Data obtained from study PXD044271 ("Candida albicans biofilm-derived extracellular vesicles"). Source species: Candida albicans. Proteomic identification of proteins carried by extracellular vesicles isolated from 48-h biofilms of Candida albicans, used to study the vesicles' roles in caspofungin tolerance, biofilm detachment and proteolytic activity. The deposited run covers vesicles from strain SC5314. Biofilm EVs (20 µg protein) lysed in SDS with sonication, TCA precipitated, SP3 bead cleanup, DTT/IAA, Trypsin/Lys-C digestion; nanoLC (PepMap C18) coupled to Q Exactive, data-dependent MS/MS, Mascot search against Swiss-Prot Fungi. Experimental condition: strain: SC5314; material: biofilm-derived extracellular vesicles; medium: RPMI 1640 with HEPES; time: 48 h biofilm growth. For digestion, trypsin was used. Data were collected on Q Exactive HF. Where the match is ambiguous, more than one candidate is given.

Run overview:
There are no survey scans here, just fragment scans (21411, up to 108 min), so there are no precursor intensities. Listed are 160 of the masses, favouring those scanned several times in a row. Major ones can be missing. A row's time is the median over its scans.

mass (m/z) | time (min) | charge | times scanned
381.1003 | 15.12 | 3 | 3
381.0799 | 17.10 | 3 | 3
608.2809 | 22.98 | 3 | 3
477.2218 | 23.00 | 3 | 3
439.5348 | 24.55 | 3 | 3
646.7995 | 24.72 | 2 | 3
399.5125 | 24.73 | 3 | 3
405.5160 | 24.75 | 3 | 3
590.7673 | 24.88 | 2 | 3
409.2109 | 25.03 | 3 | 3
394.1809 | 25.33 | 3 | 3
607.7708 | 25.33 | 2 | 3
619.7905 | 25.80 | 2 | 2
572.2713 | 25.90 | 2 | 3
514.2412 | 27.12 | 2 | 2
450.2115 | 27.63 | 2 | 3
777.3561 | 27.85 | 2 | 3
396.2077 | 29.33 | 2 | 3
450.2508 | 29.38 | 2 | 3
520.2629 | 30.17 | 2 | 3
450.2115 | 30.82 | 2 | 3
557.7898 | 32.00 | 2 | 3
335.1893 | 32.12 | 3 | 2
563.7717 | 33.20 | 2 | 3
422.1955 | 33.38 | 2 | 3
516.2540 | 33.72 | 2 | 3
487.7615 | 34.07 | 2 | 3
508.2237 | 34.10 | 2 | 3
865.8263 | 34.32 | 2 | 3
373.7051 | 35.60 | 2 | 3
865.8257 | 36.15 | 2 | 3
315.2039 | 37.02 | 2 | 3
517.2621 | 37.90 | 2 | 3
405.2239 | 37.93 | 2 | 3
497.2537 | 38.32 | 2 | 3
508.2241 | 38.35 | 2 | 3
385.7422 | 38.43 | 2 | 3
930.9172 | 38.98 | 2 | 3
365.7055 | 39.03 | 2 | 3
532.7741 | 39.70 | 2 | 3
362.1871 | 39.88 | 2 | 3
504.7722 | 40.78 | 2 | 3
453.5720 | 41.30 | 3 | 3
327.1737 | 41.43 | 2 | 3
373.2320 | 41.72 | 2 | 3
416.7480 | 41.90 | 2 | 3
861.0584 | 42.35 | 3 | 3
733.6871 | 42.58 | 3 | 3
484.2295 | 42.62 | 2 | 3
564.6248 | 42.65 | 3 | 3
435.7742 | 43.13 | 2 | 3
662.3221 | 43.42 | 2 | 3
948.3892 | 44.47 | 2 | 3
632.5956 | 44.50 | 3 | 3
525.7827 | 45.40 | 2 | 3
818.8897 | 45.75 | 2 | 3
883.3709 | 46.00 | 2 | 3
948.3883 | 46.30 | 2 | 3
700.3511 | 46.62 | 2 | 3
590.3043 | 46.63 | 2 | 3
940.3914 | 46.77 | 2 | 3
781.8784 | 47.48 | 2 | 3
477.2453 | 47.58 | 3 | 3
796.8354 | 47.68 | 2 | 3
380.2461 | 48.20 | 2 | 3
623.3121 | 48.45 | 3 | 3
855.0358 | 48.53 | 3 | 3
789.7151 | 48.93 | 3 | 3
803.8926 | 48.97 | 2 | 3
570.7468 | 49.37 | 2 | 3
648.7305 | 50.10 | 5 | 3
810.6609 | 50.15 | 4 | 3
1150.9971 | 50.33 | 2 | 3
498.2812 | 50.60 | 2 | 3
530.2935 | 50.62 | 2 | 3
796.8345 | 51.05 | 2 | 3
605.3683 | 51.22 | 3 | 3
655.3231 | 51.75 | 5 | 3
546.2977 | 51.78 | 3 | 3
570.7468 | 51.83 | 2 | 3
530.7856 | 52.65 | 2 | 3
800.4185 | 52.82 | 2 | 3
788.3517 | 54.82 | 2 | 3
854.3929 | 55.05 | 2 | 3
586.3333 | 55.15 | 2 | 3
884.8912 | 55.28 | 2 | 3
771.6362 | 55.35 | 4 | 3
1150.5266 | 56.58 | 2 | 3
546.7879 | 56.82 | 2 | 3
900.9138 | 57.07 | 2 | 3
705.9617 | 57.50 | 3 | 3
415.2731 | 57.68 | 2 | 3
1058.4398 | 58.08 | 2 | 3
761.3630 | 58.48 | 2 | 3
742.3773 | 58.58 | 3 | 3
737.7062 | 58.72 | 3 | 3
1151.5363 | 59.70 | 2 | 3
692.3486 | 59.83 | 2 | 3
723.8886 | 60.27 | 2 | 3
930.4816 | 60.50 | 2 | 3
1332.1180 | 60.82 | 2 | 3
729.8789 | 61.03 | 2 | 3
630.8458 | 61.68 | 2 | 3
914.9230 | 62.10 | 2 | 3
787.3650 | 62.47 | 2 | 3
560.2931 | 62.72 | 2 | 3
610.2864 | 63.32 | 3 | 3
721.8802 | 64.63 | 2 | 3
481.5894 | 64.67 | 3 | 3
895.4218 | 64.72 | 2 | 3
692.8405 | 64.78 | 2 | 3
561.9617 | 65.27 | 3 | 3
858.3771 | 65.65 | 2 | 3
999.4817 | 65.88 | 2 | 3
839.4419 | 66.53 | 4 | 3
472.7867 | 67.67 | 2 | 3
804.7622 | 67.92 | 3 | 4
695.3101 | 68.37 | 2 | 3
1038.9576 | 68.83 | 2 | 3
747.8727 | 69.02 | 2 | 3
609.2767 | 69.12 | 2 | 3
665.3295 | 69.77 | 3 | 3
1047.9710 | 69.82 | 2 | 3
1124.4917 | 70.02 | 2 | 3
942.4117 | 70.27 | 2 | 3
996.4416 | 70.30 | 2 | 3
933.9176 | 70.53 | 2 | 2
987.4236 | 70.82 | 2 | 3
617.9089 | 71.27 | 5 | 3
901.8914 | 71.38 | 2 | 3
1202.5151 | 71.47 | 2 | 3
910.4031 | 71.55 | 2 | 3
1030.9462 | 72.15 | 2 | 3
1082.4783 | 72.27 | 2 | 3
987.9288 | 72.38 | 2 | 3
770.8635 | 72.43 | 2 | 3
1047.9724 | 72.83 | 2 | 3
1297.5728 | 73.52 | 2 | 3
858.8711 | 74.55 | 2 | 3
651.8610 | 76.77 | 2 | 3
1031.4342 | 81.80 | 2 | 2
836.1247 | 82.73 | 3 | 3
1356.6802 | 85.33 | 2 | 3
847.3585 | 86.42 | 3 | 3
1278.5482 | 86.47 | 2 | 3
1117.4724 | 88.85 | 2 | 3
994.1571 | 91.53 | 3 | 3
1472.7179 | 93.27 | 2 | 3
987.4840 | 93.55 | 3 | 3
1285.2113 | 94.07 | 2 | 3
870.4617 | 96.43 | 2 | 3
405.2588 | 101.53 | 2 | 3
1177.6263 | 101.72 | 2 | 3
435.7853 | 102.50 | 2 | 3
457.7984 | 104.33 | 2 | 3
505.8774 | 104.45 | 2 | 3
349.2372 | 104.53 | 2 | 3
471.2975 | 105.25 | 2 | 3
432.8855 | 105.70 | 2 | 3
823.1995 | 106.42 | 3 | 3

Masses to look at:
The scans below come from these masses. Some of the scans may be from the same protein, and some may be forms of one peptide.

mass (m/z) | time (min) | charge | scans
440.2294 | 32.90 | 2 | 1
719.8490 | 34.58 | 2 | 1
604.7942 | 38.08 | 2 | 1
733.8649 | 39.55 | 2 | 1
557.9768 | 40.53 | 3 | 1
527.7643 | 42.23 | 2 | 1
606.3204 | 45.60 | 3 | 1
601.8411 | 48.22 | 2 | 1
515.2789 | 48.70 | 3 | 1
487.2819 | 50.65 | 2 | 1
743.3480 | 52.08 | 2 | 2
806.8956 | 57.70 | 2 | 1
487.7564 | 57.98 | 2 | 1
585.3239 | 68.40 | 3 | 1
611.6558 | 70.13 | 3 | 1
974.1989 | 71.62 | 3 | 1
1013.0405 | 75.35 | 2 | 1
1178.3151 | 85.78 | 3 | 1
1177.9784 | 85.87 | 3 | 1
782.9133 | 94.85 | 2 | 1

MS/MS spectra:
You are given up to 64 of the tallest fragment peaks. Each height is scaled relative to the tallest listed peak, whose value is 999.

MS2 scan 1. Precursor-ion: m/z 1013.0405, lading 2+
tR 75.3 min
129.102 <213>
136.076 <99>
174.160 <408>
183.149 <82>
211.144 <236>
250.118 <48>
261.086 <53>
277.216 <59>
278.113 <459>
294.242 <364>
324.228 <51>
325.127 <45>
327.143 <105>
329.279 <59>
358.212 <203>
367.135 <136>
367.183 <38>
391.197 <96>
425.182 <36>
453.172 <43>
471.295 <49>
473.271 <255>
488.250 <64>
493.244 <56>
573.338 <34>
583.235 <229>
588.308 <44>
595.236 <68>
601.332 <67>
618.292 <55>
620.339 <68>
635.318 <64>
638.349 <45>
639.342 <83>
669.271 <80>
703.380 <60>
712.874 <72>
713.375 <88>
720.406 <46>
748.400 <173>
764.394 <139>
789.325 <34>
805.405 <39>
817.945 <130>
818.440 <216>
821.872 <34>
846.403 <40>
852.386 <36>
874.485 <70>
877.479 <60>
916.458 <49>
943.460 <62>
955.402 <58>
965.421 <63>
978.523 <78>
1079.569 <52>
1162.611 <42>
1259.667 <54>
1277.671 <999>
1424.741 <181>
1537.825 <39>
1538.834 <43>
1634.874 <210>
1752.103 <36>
Peak identities: 473.271 [y4]; 620.339 [y5]; 764.394 [y7]; 877.479 [y8]; 978.523 [y9]; 1079.569 [y10]; 1277.671 [y12]; 639.342 [y12++]; 1424.741 [y13]; 712.874 [y13++]; 1537.825 [y14]; 1634.874 [y15]; 817.945 [y15++]; 874.485 [y16++]; 278.113 [b2]; 391.197 [b3]; 488.250 [b4]; 601.332 [b5]; 748.400 [b6]; 129.102 [y1-H2O]; 358.212 [y3-H2O]; 1162.611 [y11-H2O]; 1259.667 [y12-H2O]; 261.086 [b2-NH3]; 250.118 [a2]; 573.338 [a5]; 720.406 [a6]; 183.149 [int. LP-CO]; 211.144 [int. LP]; 324.228 [int. LPL]; 471.295 [int. LPLF]; 136.076 [imm. Y]; 713.375 [y13++ 13C]; 818.440 [y15++ 13C]; 1538.834 [y14 13C]
Possible peptides:
1) YNLPLFPTTTIGSFPQTK: confident, 99%
From: 5-methyltetrahydropteroyltriglutamate--homocysteine methyltransferase (MET6, P82610)

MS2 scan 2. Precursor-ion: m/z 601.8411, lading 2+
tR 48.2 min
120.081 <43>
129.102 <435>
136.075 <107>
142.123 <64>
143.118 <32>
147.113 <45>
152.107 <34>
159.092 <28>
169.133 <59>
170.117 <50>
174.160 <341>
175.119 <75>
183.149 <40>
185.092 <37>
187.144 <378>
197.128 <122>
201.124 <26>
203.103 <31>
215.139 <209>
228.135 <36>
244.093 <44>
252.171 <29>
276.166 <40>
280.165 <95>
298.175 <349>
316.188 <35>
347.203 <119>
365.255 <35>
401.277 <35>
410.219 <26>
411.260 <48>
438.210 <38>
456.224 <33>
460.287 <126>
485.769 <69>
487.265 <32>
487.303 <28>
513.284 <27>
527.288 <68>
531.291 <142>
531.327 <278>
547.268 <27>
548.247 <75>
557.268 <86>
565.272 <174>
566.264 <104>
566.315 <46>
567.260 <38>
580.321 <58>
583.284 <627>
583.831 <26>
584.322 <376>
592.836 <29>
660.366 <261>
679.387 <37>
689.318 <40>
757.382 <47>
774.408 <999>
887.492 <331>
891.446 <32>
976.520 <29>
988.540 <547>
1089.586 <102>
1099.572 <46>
Peak identities: 175.119 [y1]; 276.166 [y2]; 347.203 [y3]; 460.287 [y4]; 531.327 [y5]; 660.366 [y6]; 774.408 [y7]; 887.492 [y8]; 988.540 [y9]; 1089.586 [y10]; 215.139 [b2]; 316.188 [b3]; 757.382 [y7-NH3]; 485.769 [y9-H2O++]; 197.128 [b2-H2O]; 298.175 [b3-H2O]; 411.260 [b4-H2O]; 187.144 [a2]; 592.836 [prec-H2O++]; 185.092 [int. TT-H2O]; 203.103 [int. TT]; 228.135 [int. IN]; 244.093 [int. NE]
Possible peptides:
1) LTTINEALATR: confident, 99%
From: 5-methyltetrahydropteroyltriglutamate--homocysteine methyltransferase (MET6, P82610)

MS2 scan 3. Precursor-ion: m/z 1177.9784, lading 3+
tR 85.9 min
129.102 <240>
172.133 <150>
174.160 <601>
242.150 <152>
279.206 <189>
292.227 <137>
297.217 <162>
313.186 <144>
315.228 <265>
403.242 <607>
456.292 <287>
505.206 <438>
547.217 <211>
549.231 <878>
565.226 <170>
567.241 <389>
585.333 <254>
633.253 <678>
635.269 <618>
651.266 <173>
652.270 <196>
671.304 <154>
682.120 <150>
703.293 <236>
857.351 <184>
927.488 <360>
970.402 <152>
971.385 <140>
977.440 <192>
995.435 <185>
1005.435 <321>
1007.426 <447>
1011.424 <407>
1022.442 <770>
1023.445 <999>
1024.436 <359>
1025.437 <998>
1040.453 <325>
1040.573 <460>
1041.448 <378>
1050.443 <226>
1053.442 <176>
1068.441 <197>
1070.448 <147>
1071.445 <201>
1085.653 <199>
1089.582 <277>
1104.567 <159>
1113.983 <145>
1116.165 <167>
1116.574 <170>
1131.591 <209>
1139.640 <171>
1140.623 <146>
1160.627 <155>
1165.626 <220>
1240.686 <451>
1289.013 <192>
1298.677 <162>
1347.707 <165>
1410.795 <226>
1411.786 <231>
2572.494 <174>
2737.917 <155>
Peak identities: 456.292 [y4]; 585.333 [y5]; 927.488 [y8]; 1040.573 [y9]; 1139.640 [y10]; 1240.686 [y11]; 1410.795 [y13]; 1347.707 [y25++]; 242.150 [b2]; 313.186 [b3]; 1089.582 [b21++]
Possible peptides:
1) IQALQLGLALRDEVN[Deamidated]DLEGAGITVIQVDEPAIR isolated at M+1: likely, 75%
2) IQALQLGLALRDEVNDLEGAGITVIQVDEPAIR isolated at M+2: unlikely, 10%
From: 5-methyltetrahydropteroyltriglutamate--homocysteine methyltransferase (MET6, P82610)

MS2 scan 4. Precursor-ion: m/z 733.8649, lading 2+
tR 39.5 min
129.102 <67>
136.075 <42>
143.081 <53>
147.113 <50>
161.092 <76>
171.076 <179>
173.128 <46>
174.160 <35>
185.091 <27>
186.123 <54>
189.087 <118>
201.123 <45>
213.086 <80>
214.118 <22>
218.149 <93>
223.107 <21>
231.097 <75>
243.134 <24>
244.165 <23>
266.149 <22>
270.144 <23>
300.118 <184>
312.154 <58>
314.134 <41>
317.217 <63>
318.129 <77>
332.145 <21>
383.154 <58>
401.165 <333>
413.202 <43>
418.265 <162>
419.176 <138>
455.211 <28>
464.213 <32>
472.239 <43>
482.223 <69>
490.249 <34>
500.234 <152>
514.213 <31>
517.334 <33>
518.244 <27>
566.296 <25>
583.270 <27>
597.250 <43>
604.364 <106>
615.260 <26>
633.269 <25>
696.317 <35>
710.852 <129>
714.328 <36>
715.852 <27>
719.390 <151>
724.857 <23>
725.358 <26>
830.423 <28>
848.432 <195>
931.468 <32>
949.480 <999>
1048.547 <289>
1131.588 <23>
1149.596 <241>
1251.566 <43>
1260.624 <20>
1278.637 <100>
Peak identities: 147.113 [y1]; 218.149 [y2]; 317.217 [y3]; 418.265 [y4]; 517.334 [y5]; 604.364 [y6]; 719.390 [y7]; 848.432 [y8]; 949.480 [y9]; 1048.547 [y10]; 1149.596 [y11]; 1278.637 [y12]; 189.087 [b2]; 318.129 [b3]; 419.176 [b4]; 518.244 [b5]; 129.102 [y1-H2O]; 201.123 [y2-NH3]; 830.423 [y8-H2O]; 931.468 [y9-H2O]; 1131.588 [y11-H2O]; 566.296 [y11-H2O++]; 1260.624 [y12-H2O]; 171.076 [b2-H2O]; 300.118 [b3-H2O]; 401.165 [b4-H2O]; 500.234 [b5-H2O]; 161.092 [a2]; 490.249 [a5]; 724.857 [prec-H2O++]; 213.086 [int. TE-H2O]; 231.097 [int. TE]; 314.134 [int. TET-H2O]; 332.145 [int. TET]; 725.358 [prec-H2O++ 13C]
Possible peptides:
1) STETVTEDSVTVAK: confident, 99%
From: a variant or close relative of Endoplasmic reticulum transmembrane protein (CAALFM_C202410WA, A0A1D8PGL1)

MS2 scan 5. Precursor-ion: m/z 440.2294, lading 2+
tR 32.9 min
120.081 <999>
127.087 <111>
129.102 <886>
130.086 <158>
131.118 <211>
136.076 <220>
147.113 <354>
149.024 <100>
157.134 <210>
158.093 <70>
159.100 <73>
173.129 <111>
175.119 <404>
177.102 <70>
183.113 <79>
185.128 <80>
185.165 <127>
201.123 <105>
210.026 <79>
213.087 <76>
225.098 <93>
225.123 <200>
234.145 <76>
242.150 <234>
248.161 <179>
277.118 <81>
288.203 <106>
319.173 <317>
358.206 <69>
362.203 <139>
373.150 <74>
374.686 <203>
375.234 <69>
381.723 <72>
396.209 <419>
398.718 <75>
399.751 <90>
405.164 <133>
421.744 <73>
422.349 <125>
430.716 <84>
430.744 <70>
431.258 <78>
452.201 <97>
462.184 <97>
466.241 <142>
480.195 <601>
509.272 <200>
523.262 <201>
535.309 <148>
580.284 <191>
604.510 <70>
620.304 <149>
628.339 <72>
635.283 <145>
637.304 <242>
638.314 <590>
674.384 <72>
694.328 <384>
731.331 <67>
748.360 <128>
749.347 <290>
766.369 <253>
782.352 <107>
Peak identities: 147.113 [y1]; 248.161 [y2]; 362.203 [y3]; 509.272 [y4]; 638.314 [y5]; 766.369 [y6]; 242.150 [b2]; 129.102 [y1-H2O]; 130.086 [y1-NH3]; 620.304 [y5-H2O]; 748.360 [y6-H2O]; 749.347 [y6-NH3]; 374.686 [y6-H2O++]; 225.123 [b2-NH3]; 120.081 [imm. F]
Possible peptides:
1) LQEFNTK: probable, 90%
From: Thioredoxin-like protein 1 (CAALFM_C101300WA, Q5A915)

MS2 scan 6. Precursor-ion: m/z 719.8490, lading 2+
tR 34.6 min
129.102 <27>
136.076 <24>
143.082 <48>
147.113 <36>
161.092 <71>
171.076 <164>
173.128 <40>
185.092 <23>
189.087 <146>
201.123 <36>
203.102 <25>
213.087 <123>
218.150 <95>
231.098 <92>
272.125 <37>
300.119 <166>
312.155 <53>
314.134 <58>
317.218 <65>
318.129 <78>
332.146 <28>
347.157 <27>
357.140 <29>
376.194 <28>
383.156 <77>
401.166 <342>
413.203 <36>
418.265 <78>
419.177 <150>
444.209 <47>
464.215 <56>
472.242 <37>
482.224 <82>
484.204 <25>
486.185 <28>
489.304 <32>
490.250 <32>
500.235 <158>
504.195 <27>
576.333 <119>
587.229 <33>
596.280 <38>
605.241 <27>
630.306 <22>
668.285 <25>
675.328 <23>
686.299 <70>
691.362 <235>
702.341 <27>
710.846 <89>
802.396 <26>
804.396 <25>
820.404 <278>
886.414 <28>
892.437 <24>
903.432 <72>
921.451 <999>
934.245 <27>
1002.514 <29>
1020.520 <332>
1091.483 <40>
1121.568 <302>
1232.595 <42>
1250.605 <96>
Peak identities: 147.113 [y1]; 218.150 [y2]; 317.218 [y3]; 418.265 [y4]; 489.304 [y5]; 576.333 [y6]; 691.362 [y7]; 820.404 [y8]; 921.451 [y9]; 1020.520 [y10]; 1121.568 [y11]; 1250.605 [y12]; 189.087 [b2]; 318.129 [b3]; 419.177 [b4]; 129.102 [y1-H2O]; 201.123 [y2-NH3]; 802.396 [y8-H2O]; 1002.514 [y10-H2O]; 1232.595 [y12-H2O]; 171.076 [b2-H2O]; 300.119 [b3-H2O]; 401.166 [b4-H2O]; 500.235 [b5-H2O]; 161.092 [a2]; 710.846 [prec-H2O++]; 203.102 [int. TE-CO]; 213.087 [int. TE-H2O]; 231.098 [int. TE]; 314.134 [int. TET-H2O]; 332.146 [int. TET]
Possible peptides:
1) STETVTEDSATVAK: confident, 99%
From: Endoplasmic reticulum transmembrane protein (CAALFM_C202410WA, A0A1D8PGL1)

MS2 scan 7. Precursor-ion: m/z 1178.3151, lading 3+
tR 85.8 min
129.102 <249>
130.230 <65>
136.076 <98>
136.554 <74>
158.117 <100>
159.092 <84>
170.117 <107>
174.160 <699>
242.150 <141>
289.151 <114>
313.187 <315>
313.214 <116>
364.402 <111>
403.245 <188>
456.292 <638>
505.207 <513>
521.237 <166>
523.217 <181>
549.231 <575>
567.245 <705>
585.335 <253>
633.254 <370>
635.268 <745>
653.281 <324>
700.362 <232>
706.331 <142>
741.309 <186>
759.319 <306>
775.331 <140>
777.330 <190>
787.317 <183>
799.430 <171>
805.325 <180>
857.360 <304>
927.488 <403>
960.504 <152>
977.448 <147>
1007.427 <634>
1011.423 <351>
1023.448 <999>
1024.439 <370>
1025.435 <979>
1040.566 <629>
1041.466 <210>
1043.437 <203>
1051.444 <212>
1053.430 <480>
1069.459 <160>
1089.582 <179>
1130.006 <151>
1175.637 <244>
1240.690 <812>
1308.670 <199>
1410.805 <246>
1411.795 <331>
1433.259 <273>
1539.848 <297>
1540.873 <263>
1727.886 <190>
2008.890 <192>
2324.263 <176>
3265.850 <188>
Peak identities: 456.292 [y4]; 585.335 [y5]; 700.362 [y6]; 799.430 [y7]; 927.488 [y8]; 1040.566 [y9]; 1240.690 [y11]; 1410.805 [y13]; 242.150 [b2]; 313.187 [b3]
Possible peptides:
1) IQALQLGLALRDEVNDLEGAGITVIQVDEPAIR isolated at M+3: likely, 80%
2) IQALQLGLALRDEVN[Deamidated]DLEGAGITVIQVDEPAIR isolated at M+2: unlikely, 5%
From: 5-methyltetrahydropteroyltriglutamate--homocysteine methyltransferase (MET6, P82610)

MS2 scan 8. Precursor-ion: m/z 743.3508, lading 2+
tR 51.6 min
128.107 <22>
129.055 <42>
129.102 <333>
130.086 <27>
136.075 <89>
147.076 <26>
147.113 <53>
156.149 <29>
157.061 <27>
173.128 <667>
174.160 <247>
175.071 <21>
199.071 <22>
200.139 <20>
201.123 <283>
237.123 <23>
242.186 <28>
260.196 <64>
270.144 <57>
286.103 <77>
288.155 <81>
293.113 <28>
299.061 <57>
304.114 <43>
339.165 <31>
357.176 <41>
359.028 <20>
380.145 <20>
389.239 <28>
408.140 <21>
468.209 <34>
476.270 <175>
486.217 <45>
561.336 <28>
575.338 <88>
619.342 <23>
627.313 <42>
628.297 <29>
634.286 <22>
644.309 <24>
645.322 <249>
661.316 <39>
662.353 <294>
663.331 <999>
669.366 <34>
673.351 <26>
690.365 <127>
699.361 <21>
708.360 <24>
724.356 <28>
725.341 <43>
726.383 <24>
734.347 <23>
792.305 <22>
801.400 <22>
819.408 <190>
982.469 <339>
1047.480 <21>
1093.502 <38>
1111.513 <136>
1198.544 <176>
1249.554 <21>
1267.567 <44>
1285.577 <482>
Peak identities: 147.113 [y1]; 260.196 [y2]; 389.239 [y3]; 476.270 [y4]; 575.338 [y5]; 690.365 [y6]; 819.408 [y7]; 982.469 [y8]; 1111.513 [y9]; 1198.544 [y10]; 1285.577 [y11]; 201.123 [b2]; 288.155 [b3]; 129.102 [y1-H2O]; 130.086 [y1-NH3]; 242.186 [y2-H2O]; 801.400 [y7-H2O]; 1093.502 [y9-H2O]; 1267.567 [y11-H2O]; 634.286 [y11-H2O++]; 270.144 [b3-H2O]; 357.176 [b4-H2O]; 486.217 [b5-H2O]; 173.128 [a2]; 734.347 [prec-H2O++]; 147.076 [int. SS-CO]; 157.061 [int. SS-H2O]; 175.071 [int. SS]; 286.103 [int. SSE-H2O]; 293.113 [int. EY]; 304.114 [int. SSE]; 380.145 [int. SEY]; 408.140 [int. YED]; 136.075 [imm. Y]
Possible peptides:
1) SLSSEYEDVSELK: confident, 99%
From: Endoplasmic reticulum transmembrane protein (CAALFM_C202410WA, A0A1D8PGL1)

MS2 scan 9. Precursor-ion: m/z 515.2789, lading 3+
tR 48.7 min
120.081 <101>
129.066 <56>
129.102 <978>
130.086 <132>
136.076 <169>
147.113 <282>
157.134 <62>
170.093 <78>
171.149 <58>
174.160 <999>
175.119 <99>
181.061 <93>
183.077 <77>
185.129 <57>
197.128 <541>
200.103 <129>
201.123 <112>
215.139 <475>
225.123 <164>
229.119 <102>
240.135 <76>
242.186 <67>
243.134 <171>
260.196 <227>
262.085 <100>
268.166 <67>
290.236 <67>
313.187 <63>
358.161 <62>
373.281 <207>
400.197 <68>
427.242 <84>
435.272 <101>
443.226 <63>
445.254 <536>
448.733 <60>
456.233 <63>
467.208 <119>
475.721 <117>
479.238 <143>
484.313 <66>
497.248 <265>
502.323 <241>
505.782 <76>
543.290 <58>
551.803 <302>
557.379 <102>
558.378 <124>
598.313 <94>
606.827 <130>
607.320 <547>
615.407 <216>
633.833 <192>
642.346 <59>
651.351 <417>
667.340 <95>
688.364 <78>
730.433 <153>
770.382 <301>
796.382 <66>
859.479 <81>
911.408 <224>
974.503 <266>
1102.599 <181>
Peak identities: 147.113 [y1]; 260.196 [y2]; 373.281 [y3]; 502.323 [y4]; 615.407 [y5]; 730.433 [y6]; 859.479 [y7]; 974.503 [y8]; 1102.599 [y9]; 551.803 [y9++]; 651.351 [y11++]; 243.134 [b2]; 129.102 [y1-H2O]; 130.086 [y1-NH3]; 242.186 [y2-H2O]; 484.313 [y4-H2O]; 479.238 [y8-NH3++]; 543.290 [y9-NH3++]; 606.827 [y10-H2O++]; 607.320 [y10-NH3++]; 642.346 [y11-H2O++]; 225.123 [b2-H2O]; 667.340 [b6-H2O]; 796.382 [b7-H2O]; 911.408 [b8-H2O]; 215.139 [a2]; 157.134 [int. LA-CO]; 185.129 [int. LA]; 200.103 [int. AQ]; 201.123 [int. DL-CO]; 229.119 [int. DL]; 313.187 [int. LAQ]; 358.161 [int. EDL]; 443.226 [int. AQKD]
Possible peptides:
1) ELAQKDEDLEILK: confident, 99%
From: Endoplasmic reticulum transmembrane protein (CAALFM_C202410WA, A0A1D8PGL1)

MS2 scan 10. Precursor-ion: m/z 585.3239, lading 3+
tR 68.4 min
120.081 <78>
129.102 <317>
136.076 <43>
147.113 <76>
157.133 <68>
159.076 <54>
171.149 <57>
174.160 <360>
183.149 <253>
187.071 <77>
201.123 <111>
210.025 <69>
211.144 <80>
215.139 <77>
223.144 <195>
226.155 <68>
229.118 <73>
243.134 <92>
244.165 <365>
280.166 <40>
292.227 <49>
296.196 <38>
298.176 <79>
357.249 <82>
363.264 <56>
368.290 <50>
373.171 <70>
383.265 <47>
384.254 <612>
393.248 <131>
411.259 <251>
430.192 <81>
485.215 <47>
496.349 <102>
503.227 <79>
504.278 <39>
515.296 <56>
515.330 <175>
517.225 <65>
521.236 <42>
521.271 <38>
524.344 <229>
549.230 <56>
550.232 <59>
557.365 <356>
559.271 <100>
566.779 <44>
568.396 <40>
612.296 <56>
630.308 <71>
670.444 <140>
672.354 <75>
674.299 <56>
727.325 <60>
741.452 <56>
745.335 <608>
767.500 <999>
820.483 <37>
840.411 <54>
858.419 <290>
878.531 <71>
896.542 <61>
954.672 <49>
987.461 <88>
Peak identities: 147.113 [y1]; 244.165 [y2]; 357.249 [y3]; 557.365 [y5]; 670.444 [y6]; 767.500 [y7]; 384.254 [y7++]; 896.542 [y8]; 187.071 [b2]; 430.192 [b4]; 517.225 [b5]; 630.308 [b6]; 745.335 [b7]; 373.171 [b7++]; 858.419 [b8]; 987.461 [b9]; 129.102 [y1-H2O]; 226.155 [y2-H2O]; 878.531 [y8-H2O]; 612.296 [b6-H2O]; 727.325 [b7-H2O]; 840.411 [b8-H2O]; 159.076 [a2]; 183.149 [int. PI-CO]; 201.123 [int. SL]; 211.144 [int. PI]; 215.139 [int. LE-CO]; 229.118 [int. LD]; 243.134 [int. LE]; 280.166 [int. PIS-H2O]; 298.176 [int. PIS]; 411.259 [int. PISL]; 524.344 [int. PISLL]
Possible peptides:
1) ADKDSLDLEPISLLPK: confident, 99%
From: 5-methyltetrahydropteroyltriglutamate--homocysteine methyltransferase (MET6, P82610)

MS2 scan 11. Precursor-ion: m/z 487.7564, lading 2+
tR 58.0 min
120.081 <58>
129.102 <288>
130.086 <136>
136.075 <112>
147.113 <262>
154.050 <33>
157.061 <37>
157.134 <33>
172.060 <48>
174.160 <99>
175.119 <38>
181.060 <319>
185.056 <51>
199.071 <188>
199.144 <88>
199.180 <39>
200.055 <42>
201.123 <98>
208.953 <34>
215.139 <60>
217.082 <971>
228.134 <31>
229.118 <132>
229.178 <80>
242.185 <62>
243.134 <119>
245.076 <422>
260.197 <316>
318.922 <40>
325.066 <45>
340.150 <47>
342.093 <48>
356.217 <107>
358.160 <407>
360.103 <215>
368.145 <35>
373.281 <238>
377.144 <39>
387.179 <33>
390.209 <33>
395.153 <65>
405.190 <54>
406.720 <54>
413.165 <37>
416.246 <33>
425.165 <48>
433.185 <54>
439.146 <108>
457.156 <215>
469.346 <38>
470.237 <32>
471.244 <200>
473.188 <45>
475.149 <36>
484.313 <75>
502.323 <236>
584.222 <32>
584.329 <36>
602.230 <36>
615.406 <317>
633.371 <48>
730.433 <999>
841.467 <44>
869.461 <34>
Against scan 9, this peptide measures about 569.32 Da lighter. Recurring here: scan 9's y1, y2, y3, y4, y5 and y6.
Peak identities: 147.113 [y1]; 260.197 [y2]; 373.281 [y3]; 502.323 [y4]; 615.406 [y5]; 730.433 [y6]; 245.076 [b2]; 360.103 [b3]; 473.188 [b4]; 602.230 [b5]; 129.102 [y1-H2O]; 130.086 [y1-NH3]; 242.185 [y2-H2O]; 484.313 [y4-H2O]; 841.467 [y7-H2O]; 342.093 [b3-H2O]; 584.222 [b5-H2O]; 217.082 [a2]; 201.123 [int. DL-CO]; 215.139 [int. LE-CO]; 229.118 [int. DL]; 243.134 [int. LE]; 340.150 [int. EDL-H2O]; 356.217 [int. LEI]; 358.160 [int. EDL]; 471.244 [int. DLEI]
Possible peptides:
1) DEDLEILK: confident, 98%
From: Endoplasmic reticulum transmembrane protein (CAALFM_C202410WA, A0A1D8PGL1)

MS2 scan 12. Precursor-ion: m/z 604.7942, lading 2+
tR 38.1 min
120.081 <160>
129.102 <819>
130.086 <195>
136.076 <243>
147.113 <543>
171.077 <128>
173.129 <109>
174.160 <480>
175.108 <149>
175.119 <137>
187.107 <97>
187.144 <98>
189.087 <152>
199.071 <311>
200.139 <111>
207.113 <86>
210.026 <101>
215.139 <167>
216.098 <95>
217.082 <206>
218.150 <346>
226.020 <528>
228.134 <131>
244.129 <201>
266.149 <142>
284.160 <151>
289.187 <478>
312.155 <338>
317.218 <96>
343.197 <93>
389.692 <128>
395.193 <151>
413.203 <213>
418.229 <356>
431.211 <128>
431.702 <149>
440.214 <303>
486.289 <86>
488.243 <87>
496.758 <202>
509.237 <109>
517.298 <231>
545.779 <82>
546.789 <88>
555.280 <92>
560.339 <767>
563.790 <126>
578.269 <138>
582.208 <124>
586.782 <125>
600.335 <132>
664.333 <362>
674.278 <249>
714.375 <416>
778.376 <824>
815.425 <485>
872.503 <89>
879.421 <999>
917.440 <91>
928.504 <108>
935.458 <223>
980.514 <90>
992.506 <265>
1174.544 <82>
Peak identities: 147.113 [y1]; 218.150 [y2]; 289.187 [y3]; 418.229 [y4]; 517.298 [y5]; 664.333 [y6]; 778.376 [y7]; 389.692 [y7++]; 879.421 [y8]; 440.214 [y8++]; 992.506 [y9]; 496.758 [y9++]; 217.082 [b2]; 431.211 [b4]; 129.102 [y1-H2O]; 130.086 [y1-NH3]; 200.139 [y2-H2O]; 600.335 [y6-CH4SO]; 714.375 [y7-CH4SO]; 815.425 [y8-CH4SO]; 431.702 [y8-NH3++]; 928.504 [y9-CH4SO]; 488.243 [y9-NH3++]; 199.071 [b2-H2O]; 312.155 [b3-H2O]; 413.203 [b4-H2O]; 674.278 [b6-H2O]; 189.087 [a2]; 187.144 [int. LT-CO]; 215.139 [int. LT]; 216.098 [int. TN]
Possible peptides:
1) ESLTNM[Oxidation]VEAAK: confident, 99%
From: 5-methyltetrahydropteroyltriglutamate--homocysteine methyltransferase (MET6, P82610)

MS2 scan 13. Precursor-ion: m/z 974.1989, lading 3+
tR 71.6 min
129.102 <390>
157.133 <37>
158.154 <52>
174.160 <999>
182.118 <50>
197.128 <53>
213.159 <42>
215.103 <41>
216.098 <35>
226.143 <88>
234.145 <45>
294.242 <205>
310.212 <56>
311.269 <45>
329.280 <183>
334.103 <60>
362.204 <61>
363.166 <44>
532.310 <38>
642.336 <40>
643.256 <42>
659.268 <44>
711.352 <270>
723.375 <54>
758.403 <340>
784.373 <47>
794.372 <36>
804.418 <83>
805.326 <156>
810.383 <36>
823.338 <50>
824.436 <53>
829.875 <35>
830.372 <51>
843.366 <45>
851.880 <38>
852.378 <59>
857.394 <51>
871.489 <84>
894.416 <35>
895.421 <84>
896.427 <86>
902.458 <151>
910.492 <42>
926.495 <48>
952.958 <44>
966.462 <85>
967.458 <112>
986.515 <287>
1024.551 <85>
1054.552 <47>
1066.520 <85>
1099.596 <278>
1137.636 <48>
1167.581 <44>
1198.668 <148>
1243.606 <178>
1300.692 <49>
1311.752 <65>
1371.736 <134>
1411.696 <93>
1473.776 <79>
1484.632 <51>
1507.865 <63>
Peak identities: 234.145 [y2]; 362.204 [y3]; 532.310 [y5]; 758.403 [y7]; 871.489 [y8]; 986.515 [y9]; 1099.596 [y10]; 1198.668 [y11]; 1311.752 [y12]; 1507.865 [y14]; 926.495 [b9]; 1054.552 [b10]; 1411.696 [b13]; 804.418 [b15++]; 910.492 [b17++]; 1024.551 [b19++]; 129.102 [y1-H2O]; 310.212 [int. PVL]
Possible peptides:
1) LKEAGAEQVQIDEPVLVLDLPEAVQSK isolated at M+2: probable, 90%
From: 5-methyltetrahydropteroyltriglutamate--homocysteine methyltransferase (MET6, P82610)

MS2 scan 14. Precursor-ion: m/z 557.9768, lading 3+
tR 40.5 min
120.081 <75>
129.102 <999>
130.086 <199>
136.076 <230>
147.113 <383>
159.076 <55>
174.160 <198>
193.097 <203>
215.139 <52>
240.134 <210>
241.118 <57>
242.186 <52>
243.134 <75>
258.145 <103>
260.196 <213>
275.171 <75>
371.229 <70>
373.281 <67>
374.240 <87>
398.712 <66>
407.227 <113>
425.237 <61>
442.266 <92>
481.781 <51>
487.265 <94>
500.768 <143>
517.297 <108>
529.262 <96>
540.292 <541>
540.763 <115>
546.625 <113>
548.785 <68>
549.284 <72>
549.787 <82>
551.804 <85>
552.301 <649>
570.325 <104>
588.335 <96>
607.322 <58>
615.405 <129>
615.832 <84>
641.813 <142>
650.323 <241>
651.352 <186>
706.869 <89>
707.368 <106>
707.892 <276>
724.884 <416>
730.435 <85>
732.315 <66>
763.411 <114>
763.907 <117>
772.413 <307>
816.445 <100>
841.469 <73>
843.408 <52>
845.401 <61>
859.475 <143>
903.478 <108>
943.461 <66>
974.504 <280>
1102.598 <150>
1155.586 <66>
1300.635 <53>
Compared with scan 9, this peptide measures about 128.09 Da heavier. Recurring here: scan 9's y3, y5, y6, y7, y8, y9, y9++ and y11++. Shifted by that mass: that scan's b2 to 371.229 (b3 here).
Peak identities: 147.113 [y1]; 260.196 [y2]; 373.281 [y3]; 615.405 [y5]; 730.435 [y6]; 859.475 [y7]; 974.504 [y8]; 1102.598 [y9]; 551.804 [y9++]; 615.832 [y10++]; 651.352 [y11++]; 707.892 [y12++]; 772.413 [y13++]; 258.145 [b2]; 371.229 [b3]; 442.266 [b4]; 570.325 [b5]; 407.227 [b7++]; 529.262 [b9++]; 650.323 [b11++]; 706.869 [b12++]; 763.411 [b13++]; 129.102 [y1-H2O]; 130.086 [y1-NH3]; 242.186 [y2-H2O]; 841.469 [y7-H2O]; 607.322 [y10-NH3++]; 763.907 [y13-NH3++]; 240.134 [b2-H2O]; 241.118 [b2-NH3]; 425.237 [b4-NH3]; 398.712 [b7-NH3++]; 641.813 [b11-NH3++]; 552.301 [prec-NH3+++]; 215.139 [int. EL-CO]; 243.134 [int. EL]; 707.368 [b12++ 13C]
Possible peptides:
1) KELAQKDEDLEILK: confident, 99%
From: Endoplasmic reticulum transmembrane protein (CAALFM_C202410WA, A0A1D8PGL1)

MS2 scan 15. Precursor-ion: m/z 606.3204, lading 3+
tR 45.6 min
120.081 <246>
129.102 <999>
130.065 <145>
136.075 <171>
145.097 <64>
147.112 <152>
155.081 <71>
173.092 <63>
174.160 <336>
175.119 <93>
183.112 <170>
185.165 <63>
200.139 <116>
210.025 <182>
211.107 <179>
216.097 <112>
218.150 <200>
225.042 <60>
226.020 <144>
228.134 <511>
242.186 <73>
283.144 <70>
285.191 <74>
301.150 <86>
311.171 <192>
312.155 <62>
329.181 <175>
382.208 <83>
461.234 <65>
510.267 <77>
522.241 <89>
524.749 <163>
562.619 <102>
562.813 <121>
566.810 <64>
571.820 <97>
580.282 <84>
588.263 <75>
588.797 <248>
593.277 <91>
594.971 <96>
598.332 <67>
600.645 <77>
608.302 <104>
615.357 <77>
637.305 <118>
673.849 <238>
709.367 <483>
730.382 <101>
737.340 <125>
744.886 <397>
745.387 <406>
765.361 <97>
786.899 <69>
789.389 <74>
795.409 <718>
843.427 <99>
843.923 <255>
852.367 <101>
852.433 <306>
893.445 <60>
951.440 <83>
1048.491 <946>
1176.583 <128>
Peak identities: 147.112 [y1]; 218.150 [y2]; 461.234 [y4]; 608.302 [y5]; 737.340 [y6]; 852.367 [y7]; 951.440 [y8]; 1048.491 [y9]; 524.749 [y9++]; 1176.583 [y10]; 588.797 [y10++]; 673.849 [y12++]; 709.367 [y13++]; 744.886 [y14++]; 795.409 [y15++]; 852.433 [y16++]; 228.134 [b2]; 329.181 [b3]; 129.102 [y1-H2O]; 580.282 [y10-NH3++]; 786.899 [y15-NH3++]; 843.427 [y16-H2O++]; 843.923 [y16-NH3++]; 211.107 [b2-NH3]; 311.171 [b3-H2O]; 312.155 [b3-NH3]; 382.208 [b4-H2O]; 510.267 [b6-H2O]; 200.139 [a2]; 600.645 [prec-NH3+++]; 145.097 [int. TA-CO]; 155.081 [int. TA-H2O]; 173.092 [int. TA]; 216.097 [int. NT]; 242.186 [int. IK]; 301.150 [int. TAAG]; 588.263 [int. PVDEF]; 120.081 [imm. F]; 745.387 [y14++ 13C]
Possible peptides:
1) LNTAAGIKPVDEFNEAK: confident, 99%
From: 5-methyltetrahydropteroyltriglutamate--homocysteine methyltransferase (MET6, P82610)

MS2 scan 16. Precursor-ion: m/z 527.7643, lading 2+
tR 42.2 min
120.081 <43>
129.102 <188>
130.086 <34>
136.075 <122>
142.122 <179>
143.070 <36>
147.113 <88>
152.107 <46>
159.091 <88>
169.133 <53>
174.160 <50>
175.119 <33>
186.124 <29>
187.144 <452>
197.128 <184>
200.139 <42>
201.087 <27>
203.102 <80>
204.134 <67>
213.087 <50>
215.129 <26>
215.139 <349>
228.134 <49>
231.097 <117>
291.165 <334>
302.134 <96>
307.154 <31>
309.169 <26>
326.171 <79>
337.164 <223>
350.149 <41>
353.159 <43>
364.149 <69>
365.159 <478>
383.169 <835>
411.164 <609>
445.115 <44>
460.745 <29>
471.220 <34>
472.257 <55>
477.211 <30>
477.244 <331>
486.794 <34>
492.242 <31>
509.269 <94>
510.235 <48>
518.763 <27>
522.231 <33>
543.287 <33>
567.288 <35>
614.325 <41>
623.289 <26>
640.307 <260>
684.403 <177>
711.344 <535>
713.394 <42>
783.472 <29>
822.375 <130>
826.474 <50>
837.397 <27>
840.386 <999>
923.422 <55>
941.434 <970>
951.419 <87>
Peak identities: 147.113 [y1]; 204.134 [y2]; 291.165 [y3]; 477.244 [y4]; 640.307 [y5]; 711.344 [y6]; 840.386 [y7]; 941.434 [y8]; 471.220 [y8++]; 215.139 [b2]; 129.102 [y1-H2O]; 130.086 [y1-NH3]; 186.124 [y2-H2O]; 822.375 [y7-H2O]; 923.422 [y8-H2O]; 197.128 [b2-H2O]; 326.171 [b3-H2O]; 187.144 [a2]; 201.087 [int. EA]; 203.102 [int. TE-CO]; 213.087 [int. TE-H2O]; 231.097 [int. TE]; 302.134 [int. TEA]; 350.149 [int. YW]; 364.149 [int. EAY]; 136.075 [imm. Y]; 159.091 [imm. W]
Possible peptides:
1) ITEAYWSGK: confident, 99%
From: 5-methyltetrahydropteroyltriglutamate--homocysteine methyltransferase (MET6, P82610)

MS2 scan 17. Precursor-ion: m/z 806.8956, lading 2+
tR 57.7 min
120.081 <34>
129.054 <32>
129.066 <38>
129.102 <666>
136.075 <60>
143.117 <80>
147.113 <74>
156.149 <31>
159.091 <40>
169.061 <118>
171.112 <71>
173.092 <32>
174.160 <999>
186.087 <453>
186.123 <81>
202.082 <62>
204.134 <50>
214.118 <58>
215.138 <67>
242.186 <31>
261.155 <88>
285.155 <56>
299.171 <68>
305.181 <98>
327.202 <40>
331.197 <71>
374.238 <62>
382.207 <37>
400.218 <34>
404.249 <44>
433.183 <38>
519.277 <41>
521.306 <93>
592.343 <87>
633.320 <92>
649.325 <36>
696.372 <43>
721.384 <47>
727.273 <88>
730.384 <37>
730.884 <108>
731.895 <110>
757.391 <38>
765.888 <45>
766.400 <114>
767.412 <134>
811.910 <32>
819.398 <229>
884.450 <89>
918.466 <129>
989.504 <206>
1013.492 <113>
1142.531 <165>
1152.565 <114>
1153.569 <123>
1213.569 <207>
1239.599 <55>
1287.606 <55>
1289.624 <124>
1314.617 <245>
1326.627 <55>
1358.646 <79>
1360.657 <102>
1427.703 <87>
Peak identities: 147.113 [y1]; 261.155 [y2]; 374.238 [y3]; 521.306 [y4]; 592.343 [y5]; 721.384 [y6]; 884.450 [y7]; 1013.492 [y8]; 1142.531 [y9]; 1213.569 [y10]; 1314.617 [y11]; 1427.703 [y12]; 186.087 [b2]; 299.171 [b3]; 400.218 [b4]; 129.102 [y1-H2O]; 169.061 [b2-NH3]; 382.207 [b4-H2O]; 120.081 [imm. F]; 136.075 [imm. Y]
Possible peptides:
1) GQITAEEYEAFINK: confident, 99%
From: 5-methyltetrahydropteroyltriglutamate--homocysteine methyltransferase (MET6, P82610)

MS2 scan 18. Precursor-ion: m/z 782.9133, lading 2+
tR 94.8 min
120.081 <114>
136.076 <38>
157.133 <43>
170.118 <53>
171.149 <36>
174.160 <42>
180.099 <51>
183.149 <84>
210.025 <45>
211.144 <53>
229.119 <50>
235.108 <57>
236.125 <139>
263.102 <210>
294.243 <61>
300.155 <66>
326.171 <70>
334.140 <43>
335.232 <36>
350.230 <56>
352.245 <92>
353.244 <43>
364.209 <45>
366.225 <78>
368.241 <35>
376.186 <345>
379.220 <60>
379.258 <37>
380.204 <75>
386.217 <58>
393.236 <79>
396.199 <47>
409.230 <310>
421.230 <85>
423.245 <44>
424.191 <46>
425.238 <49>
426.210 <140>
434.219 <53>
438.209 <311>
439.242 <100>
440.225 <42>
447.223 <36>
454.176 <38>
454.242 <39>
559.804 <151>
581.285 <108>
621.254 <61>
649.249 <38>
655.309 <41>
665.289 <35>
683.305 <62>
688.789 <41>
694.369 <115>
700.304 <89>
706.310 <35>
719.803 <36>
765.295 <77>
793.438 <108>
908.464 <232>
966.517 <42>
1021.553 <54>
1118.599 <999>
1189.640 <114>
Peak identities: 434.219 [y4]; 581.285 [y5]; 694.369 [y6]; 793.438 [y7]; 908.464 [y8]; 1021.553 [y9]; 1118.599 [y10]; 559.804 [y10++]; 1189.640 [y11]; 263.102 [b2]; 376.186 [b3]; 447.223 [b4]; 235.108 [a2]; 183.149 [int. PI-CO]; 211.144 [int. PI]; 229.119 [int. DL]; 300.155 [int. DLA]; 326.171 [int. PID]; 425.238 [int. PIDV]; 120.081 [imm. F]
Possible peptides:
1) FDLAPIDVLFAMGR: confident, 99%
From: 5-methyltetrahydropteroyltriglutamate--homocysteine methyltransferase (MET6, P82610)

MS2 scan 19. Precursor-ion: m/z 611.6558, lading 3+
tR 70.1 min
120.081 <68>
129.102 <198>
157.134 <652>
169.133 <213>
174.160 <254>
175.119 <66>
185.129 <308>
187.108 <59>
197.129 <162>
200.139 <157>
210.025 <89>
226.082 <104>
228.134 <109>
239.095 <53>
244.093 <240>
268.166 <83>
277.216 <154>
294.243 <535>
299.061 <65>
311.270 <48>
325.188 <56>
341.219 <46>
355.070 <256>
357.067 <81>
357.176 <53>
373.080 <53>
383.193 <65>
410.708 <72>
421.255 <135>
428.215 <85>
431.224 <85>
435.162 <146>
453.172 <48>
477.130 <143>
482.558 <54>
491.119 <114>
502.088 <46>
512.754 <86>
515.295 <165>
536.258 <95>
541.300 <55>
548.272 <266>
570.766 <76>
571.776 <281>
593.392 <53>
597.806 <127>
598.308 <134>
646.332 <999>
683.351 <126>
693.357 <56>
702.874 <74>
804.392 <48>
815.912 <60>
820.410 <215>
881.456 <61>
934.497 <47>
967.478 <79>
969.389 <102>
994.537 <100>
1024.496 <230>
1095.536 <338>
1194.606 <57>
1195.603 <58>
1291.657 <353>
Peak identities: 175.119 [y1]; 421.255 [y3]; 683.351 [y5]; 820.410 [y6]; 410.708 [y6++]; 967.478 [y7]; 1024.496 [y8]; 512.754 [y8++]; 1095.536 [y9]; 548.272 [y9++]; 1194.606 [y10]; 597.806 [y10++]; 1291.657 [y11]; 646.332 [y11++]; 702.874 [y12++]; 185.129 [b2]; 428.215 [b4]; 541.300 [b5]; 994.537 [b10-H2O]; 157.134 [a2]; 169.133 [int. PV-CO]; 197.129 [int. PV]; 200.139 [int. NL-CO]; 226.082 [int. EN-H2O]; 228.134 [int. NL]; 244.093 [int. EN]; 268.166 [int. PVA]; 325.188 [int. NLP]; 357.176 [int. IEN]; 120.081 [imm. F]; 598.308 [y10++ 13C]; 1195.603 [y10 13C]
Possible peptides:
1) AIENLPVAGFHFDFVR isolated at M+1: confident, 99%
From: 5-methyltetrahydropteroyltriglutamate--homocysteine methyltransferase (MET6, P82610)

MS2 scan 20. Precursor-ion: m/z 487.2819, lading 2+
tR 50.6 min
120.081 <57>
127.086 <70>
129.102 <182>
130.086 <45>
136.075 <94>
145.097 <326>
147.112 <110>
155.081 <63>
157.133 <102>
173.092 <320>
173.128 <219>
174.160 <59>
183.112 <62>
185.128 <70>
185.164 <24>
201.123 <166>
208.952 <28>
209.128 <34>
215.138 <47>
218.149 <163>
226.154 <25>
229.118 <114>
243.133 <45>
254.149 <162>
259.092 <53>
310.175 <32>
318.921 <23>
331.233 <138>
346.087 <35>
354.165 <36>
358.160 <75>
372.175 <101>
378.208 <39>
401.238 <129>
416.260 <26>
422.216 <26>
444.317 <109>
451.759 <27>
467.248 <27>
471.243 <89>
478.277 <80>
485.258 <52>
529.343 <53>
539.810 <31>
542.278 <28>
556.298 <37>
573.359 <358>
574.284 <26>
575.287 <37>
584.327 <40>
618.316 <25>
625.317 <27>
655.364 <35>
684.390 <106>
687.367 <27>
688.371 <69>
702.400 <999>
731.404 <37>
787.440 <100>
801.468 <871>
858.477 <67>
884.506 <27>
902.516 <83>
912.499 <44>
Peak identities: 147.112 [y1]; 218.149 [y2]; 331.233 [y3]; 444.317 [y4]; 573.359 [y5]; 702.400 [y6]; 801.468 [y7]; 401.238 [y7++]; 902.516 [y8]; 451.759 [y8++]; 173.092 [b2]; 129.102 [y1-H2O]; 130.086 [y1-NH3]; 201.123 [y2-NH3]; 684.390 [y6-H2O]; 884.506 [y8-H2O]; 155.081 [b2-H2O]; 254.149 [b3-H2O]; 625.317 [b6-H2O]; 145.097 [a2]; 478.277 [prec-H2O++]; 157.133 [int. LA-CO]; 185.128 [int. LA]; 215.138 [int. EL-CO]; 229.118 [int. VE]; 243.133 [int. EL]; 259.092 [int. EE]; 354.165 [int. EEL-H2O]; 358.160 [int. VEE]; 372.175 [int. EEL]; 471.243 [int. VEEL]; 485.258 [int. EELL]
Possible peptides:
1) ATVEELLAK: confident, 99%
From: 5-methyltetrahydropteroyltriglutamate--homocysteine methyltransferase (MET6, P82610)

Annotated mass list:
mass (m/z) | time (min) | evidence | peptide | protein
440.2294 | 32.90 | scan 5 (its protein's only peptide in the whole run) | LQEFNTK | Thioredoxin-like protein 1 (Q5A915) (rests on one peptide)
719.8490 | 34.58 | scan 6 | STETVTEDSATVAK | Endoplasmic reticulum transmembrane protein (A0A1D8PGL1)
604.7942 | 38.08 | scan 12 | ESLTNM[Oxidation]VEAAK | MET6
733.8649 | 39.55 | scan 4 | STETVTEDSVTVAK | a variant or close relative of Endoplasmic reticulum transmembrane protein (A0A1D8PGL1)
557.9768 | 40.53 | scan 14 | KELAQKDEDLEILK | Endoplasmic reticulum transmembrane protein (A0A1D8PGL1)
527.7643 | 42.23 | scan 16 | ITEAYWSGK | MET6
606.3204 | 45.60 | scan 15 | LNTAAGIKPVDEFNEAK | MET6
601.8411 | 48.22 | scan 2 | LTTINEALATR | MET6
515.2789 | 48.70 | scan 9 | ELAQKDEDLEILK | Endoplasmic reticulum transmembrane protein (A0A1D8PGL1)
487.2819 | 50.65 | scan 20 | ATVEELLAK | MET6
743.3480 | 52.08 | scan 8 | SLSSEYEDVSELK | Endoplasmic reticulum transmembrane protein (A0A1D8PGL1)
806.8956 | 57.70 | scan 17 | GQITAEEYEAFINK | MET6
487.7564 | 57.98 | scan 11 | DEDLEILK | Endoplasmic reticulum transmembrane protein (A0A1D8PGL1)
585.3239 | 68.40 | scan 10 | ADKDSLDLEPISLLPK | MET6
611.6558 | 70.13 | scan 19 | AIENLPVAGFHFDFVR isolated at M+1 | MET6
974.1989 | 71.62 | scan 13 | LKEAGAEQVQIDEPVLVLDLPEAVQSK isolated at M+2 | MET6
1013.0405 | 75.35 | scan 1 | YNLPLFPTTTIGSFPQTK | MET6
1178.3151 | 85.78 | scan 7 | IQALQLGLALRDEVNDLEGAGITVIQVDEPAIR isolated at M+3 (uncertain) | MET6
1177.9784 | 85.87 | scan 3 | IQALQLGLALRDEVN[Deamidated]DLEGAGITVIQVDEPAIR isolated at M+1 (uncertain) | MET6
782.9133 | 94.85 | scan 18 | FDLAPIDVLFAMGR | MET6

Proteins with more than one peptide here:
- Scans 1, 2, 3, 7, 10, 12, 13, 15, 16, 17, 18, 19 and 20: 12 peptides of 5-methyltetrahydropteroyltriglutamate--homocysteine methyltransferase (MET6, P82610). These scans cover residues 21-38, 86-99, 142-158, 180-195, 207-233, 264-279, 411-421, 436-453, 465-478, 587-619 and 751-761 of its 767 residues.
- Scans 4, 6, 8, 9, 11 and 14: 6 peptides of Endoplasmic reticulum transmembrane protein (CAALFM_C202410WA, A0A1D8PGL1) or of its close relatives.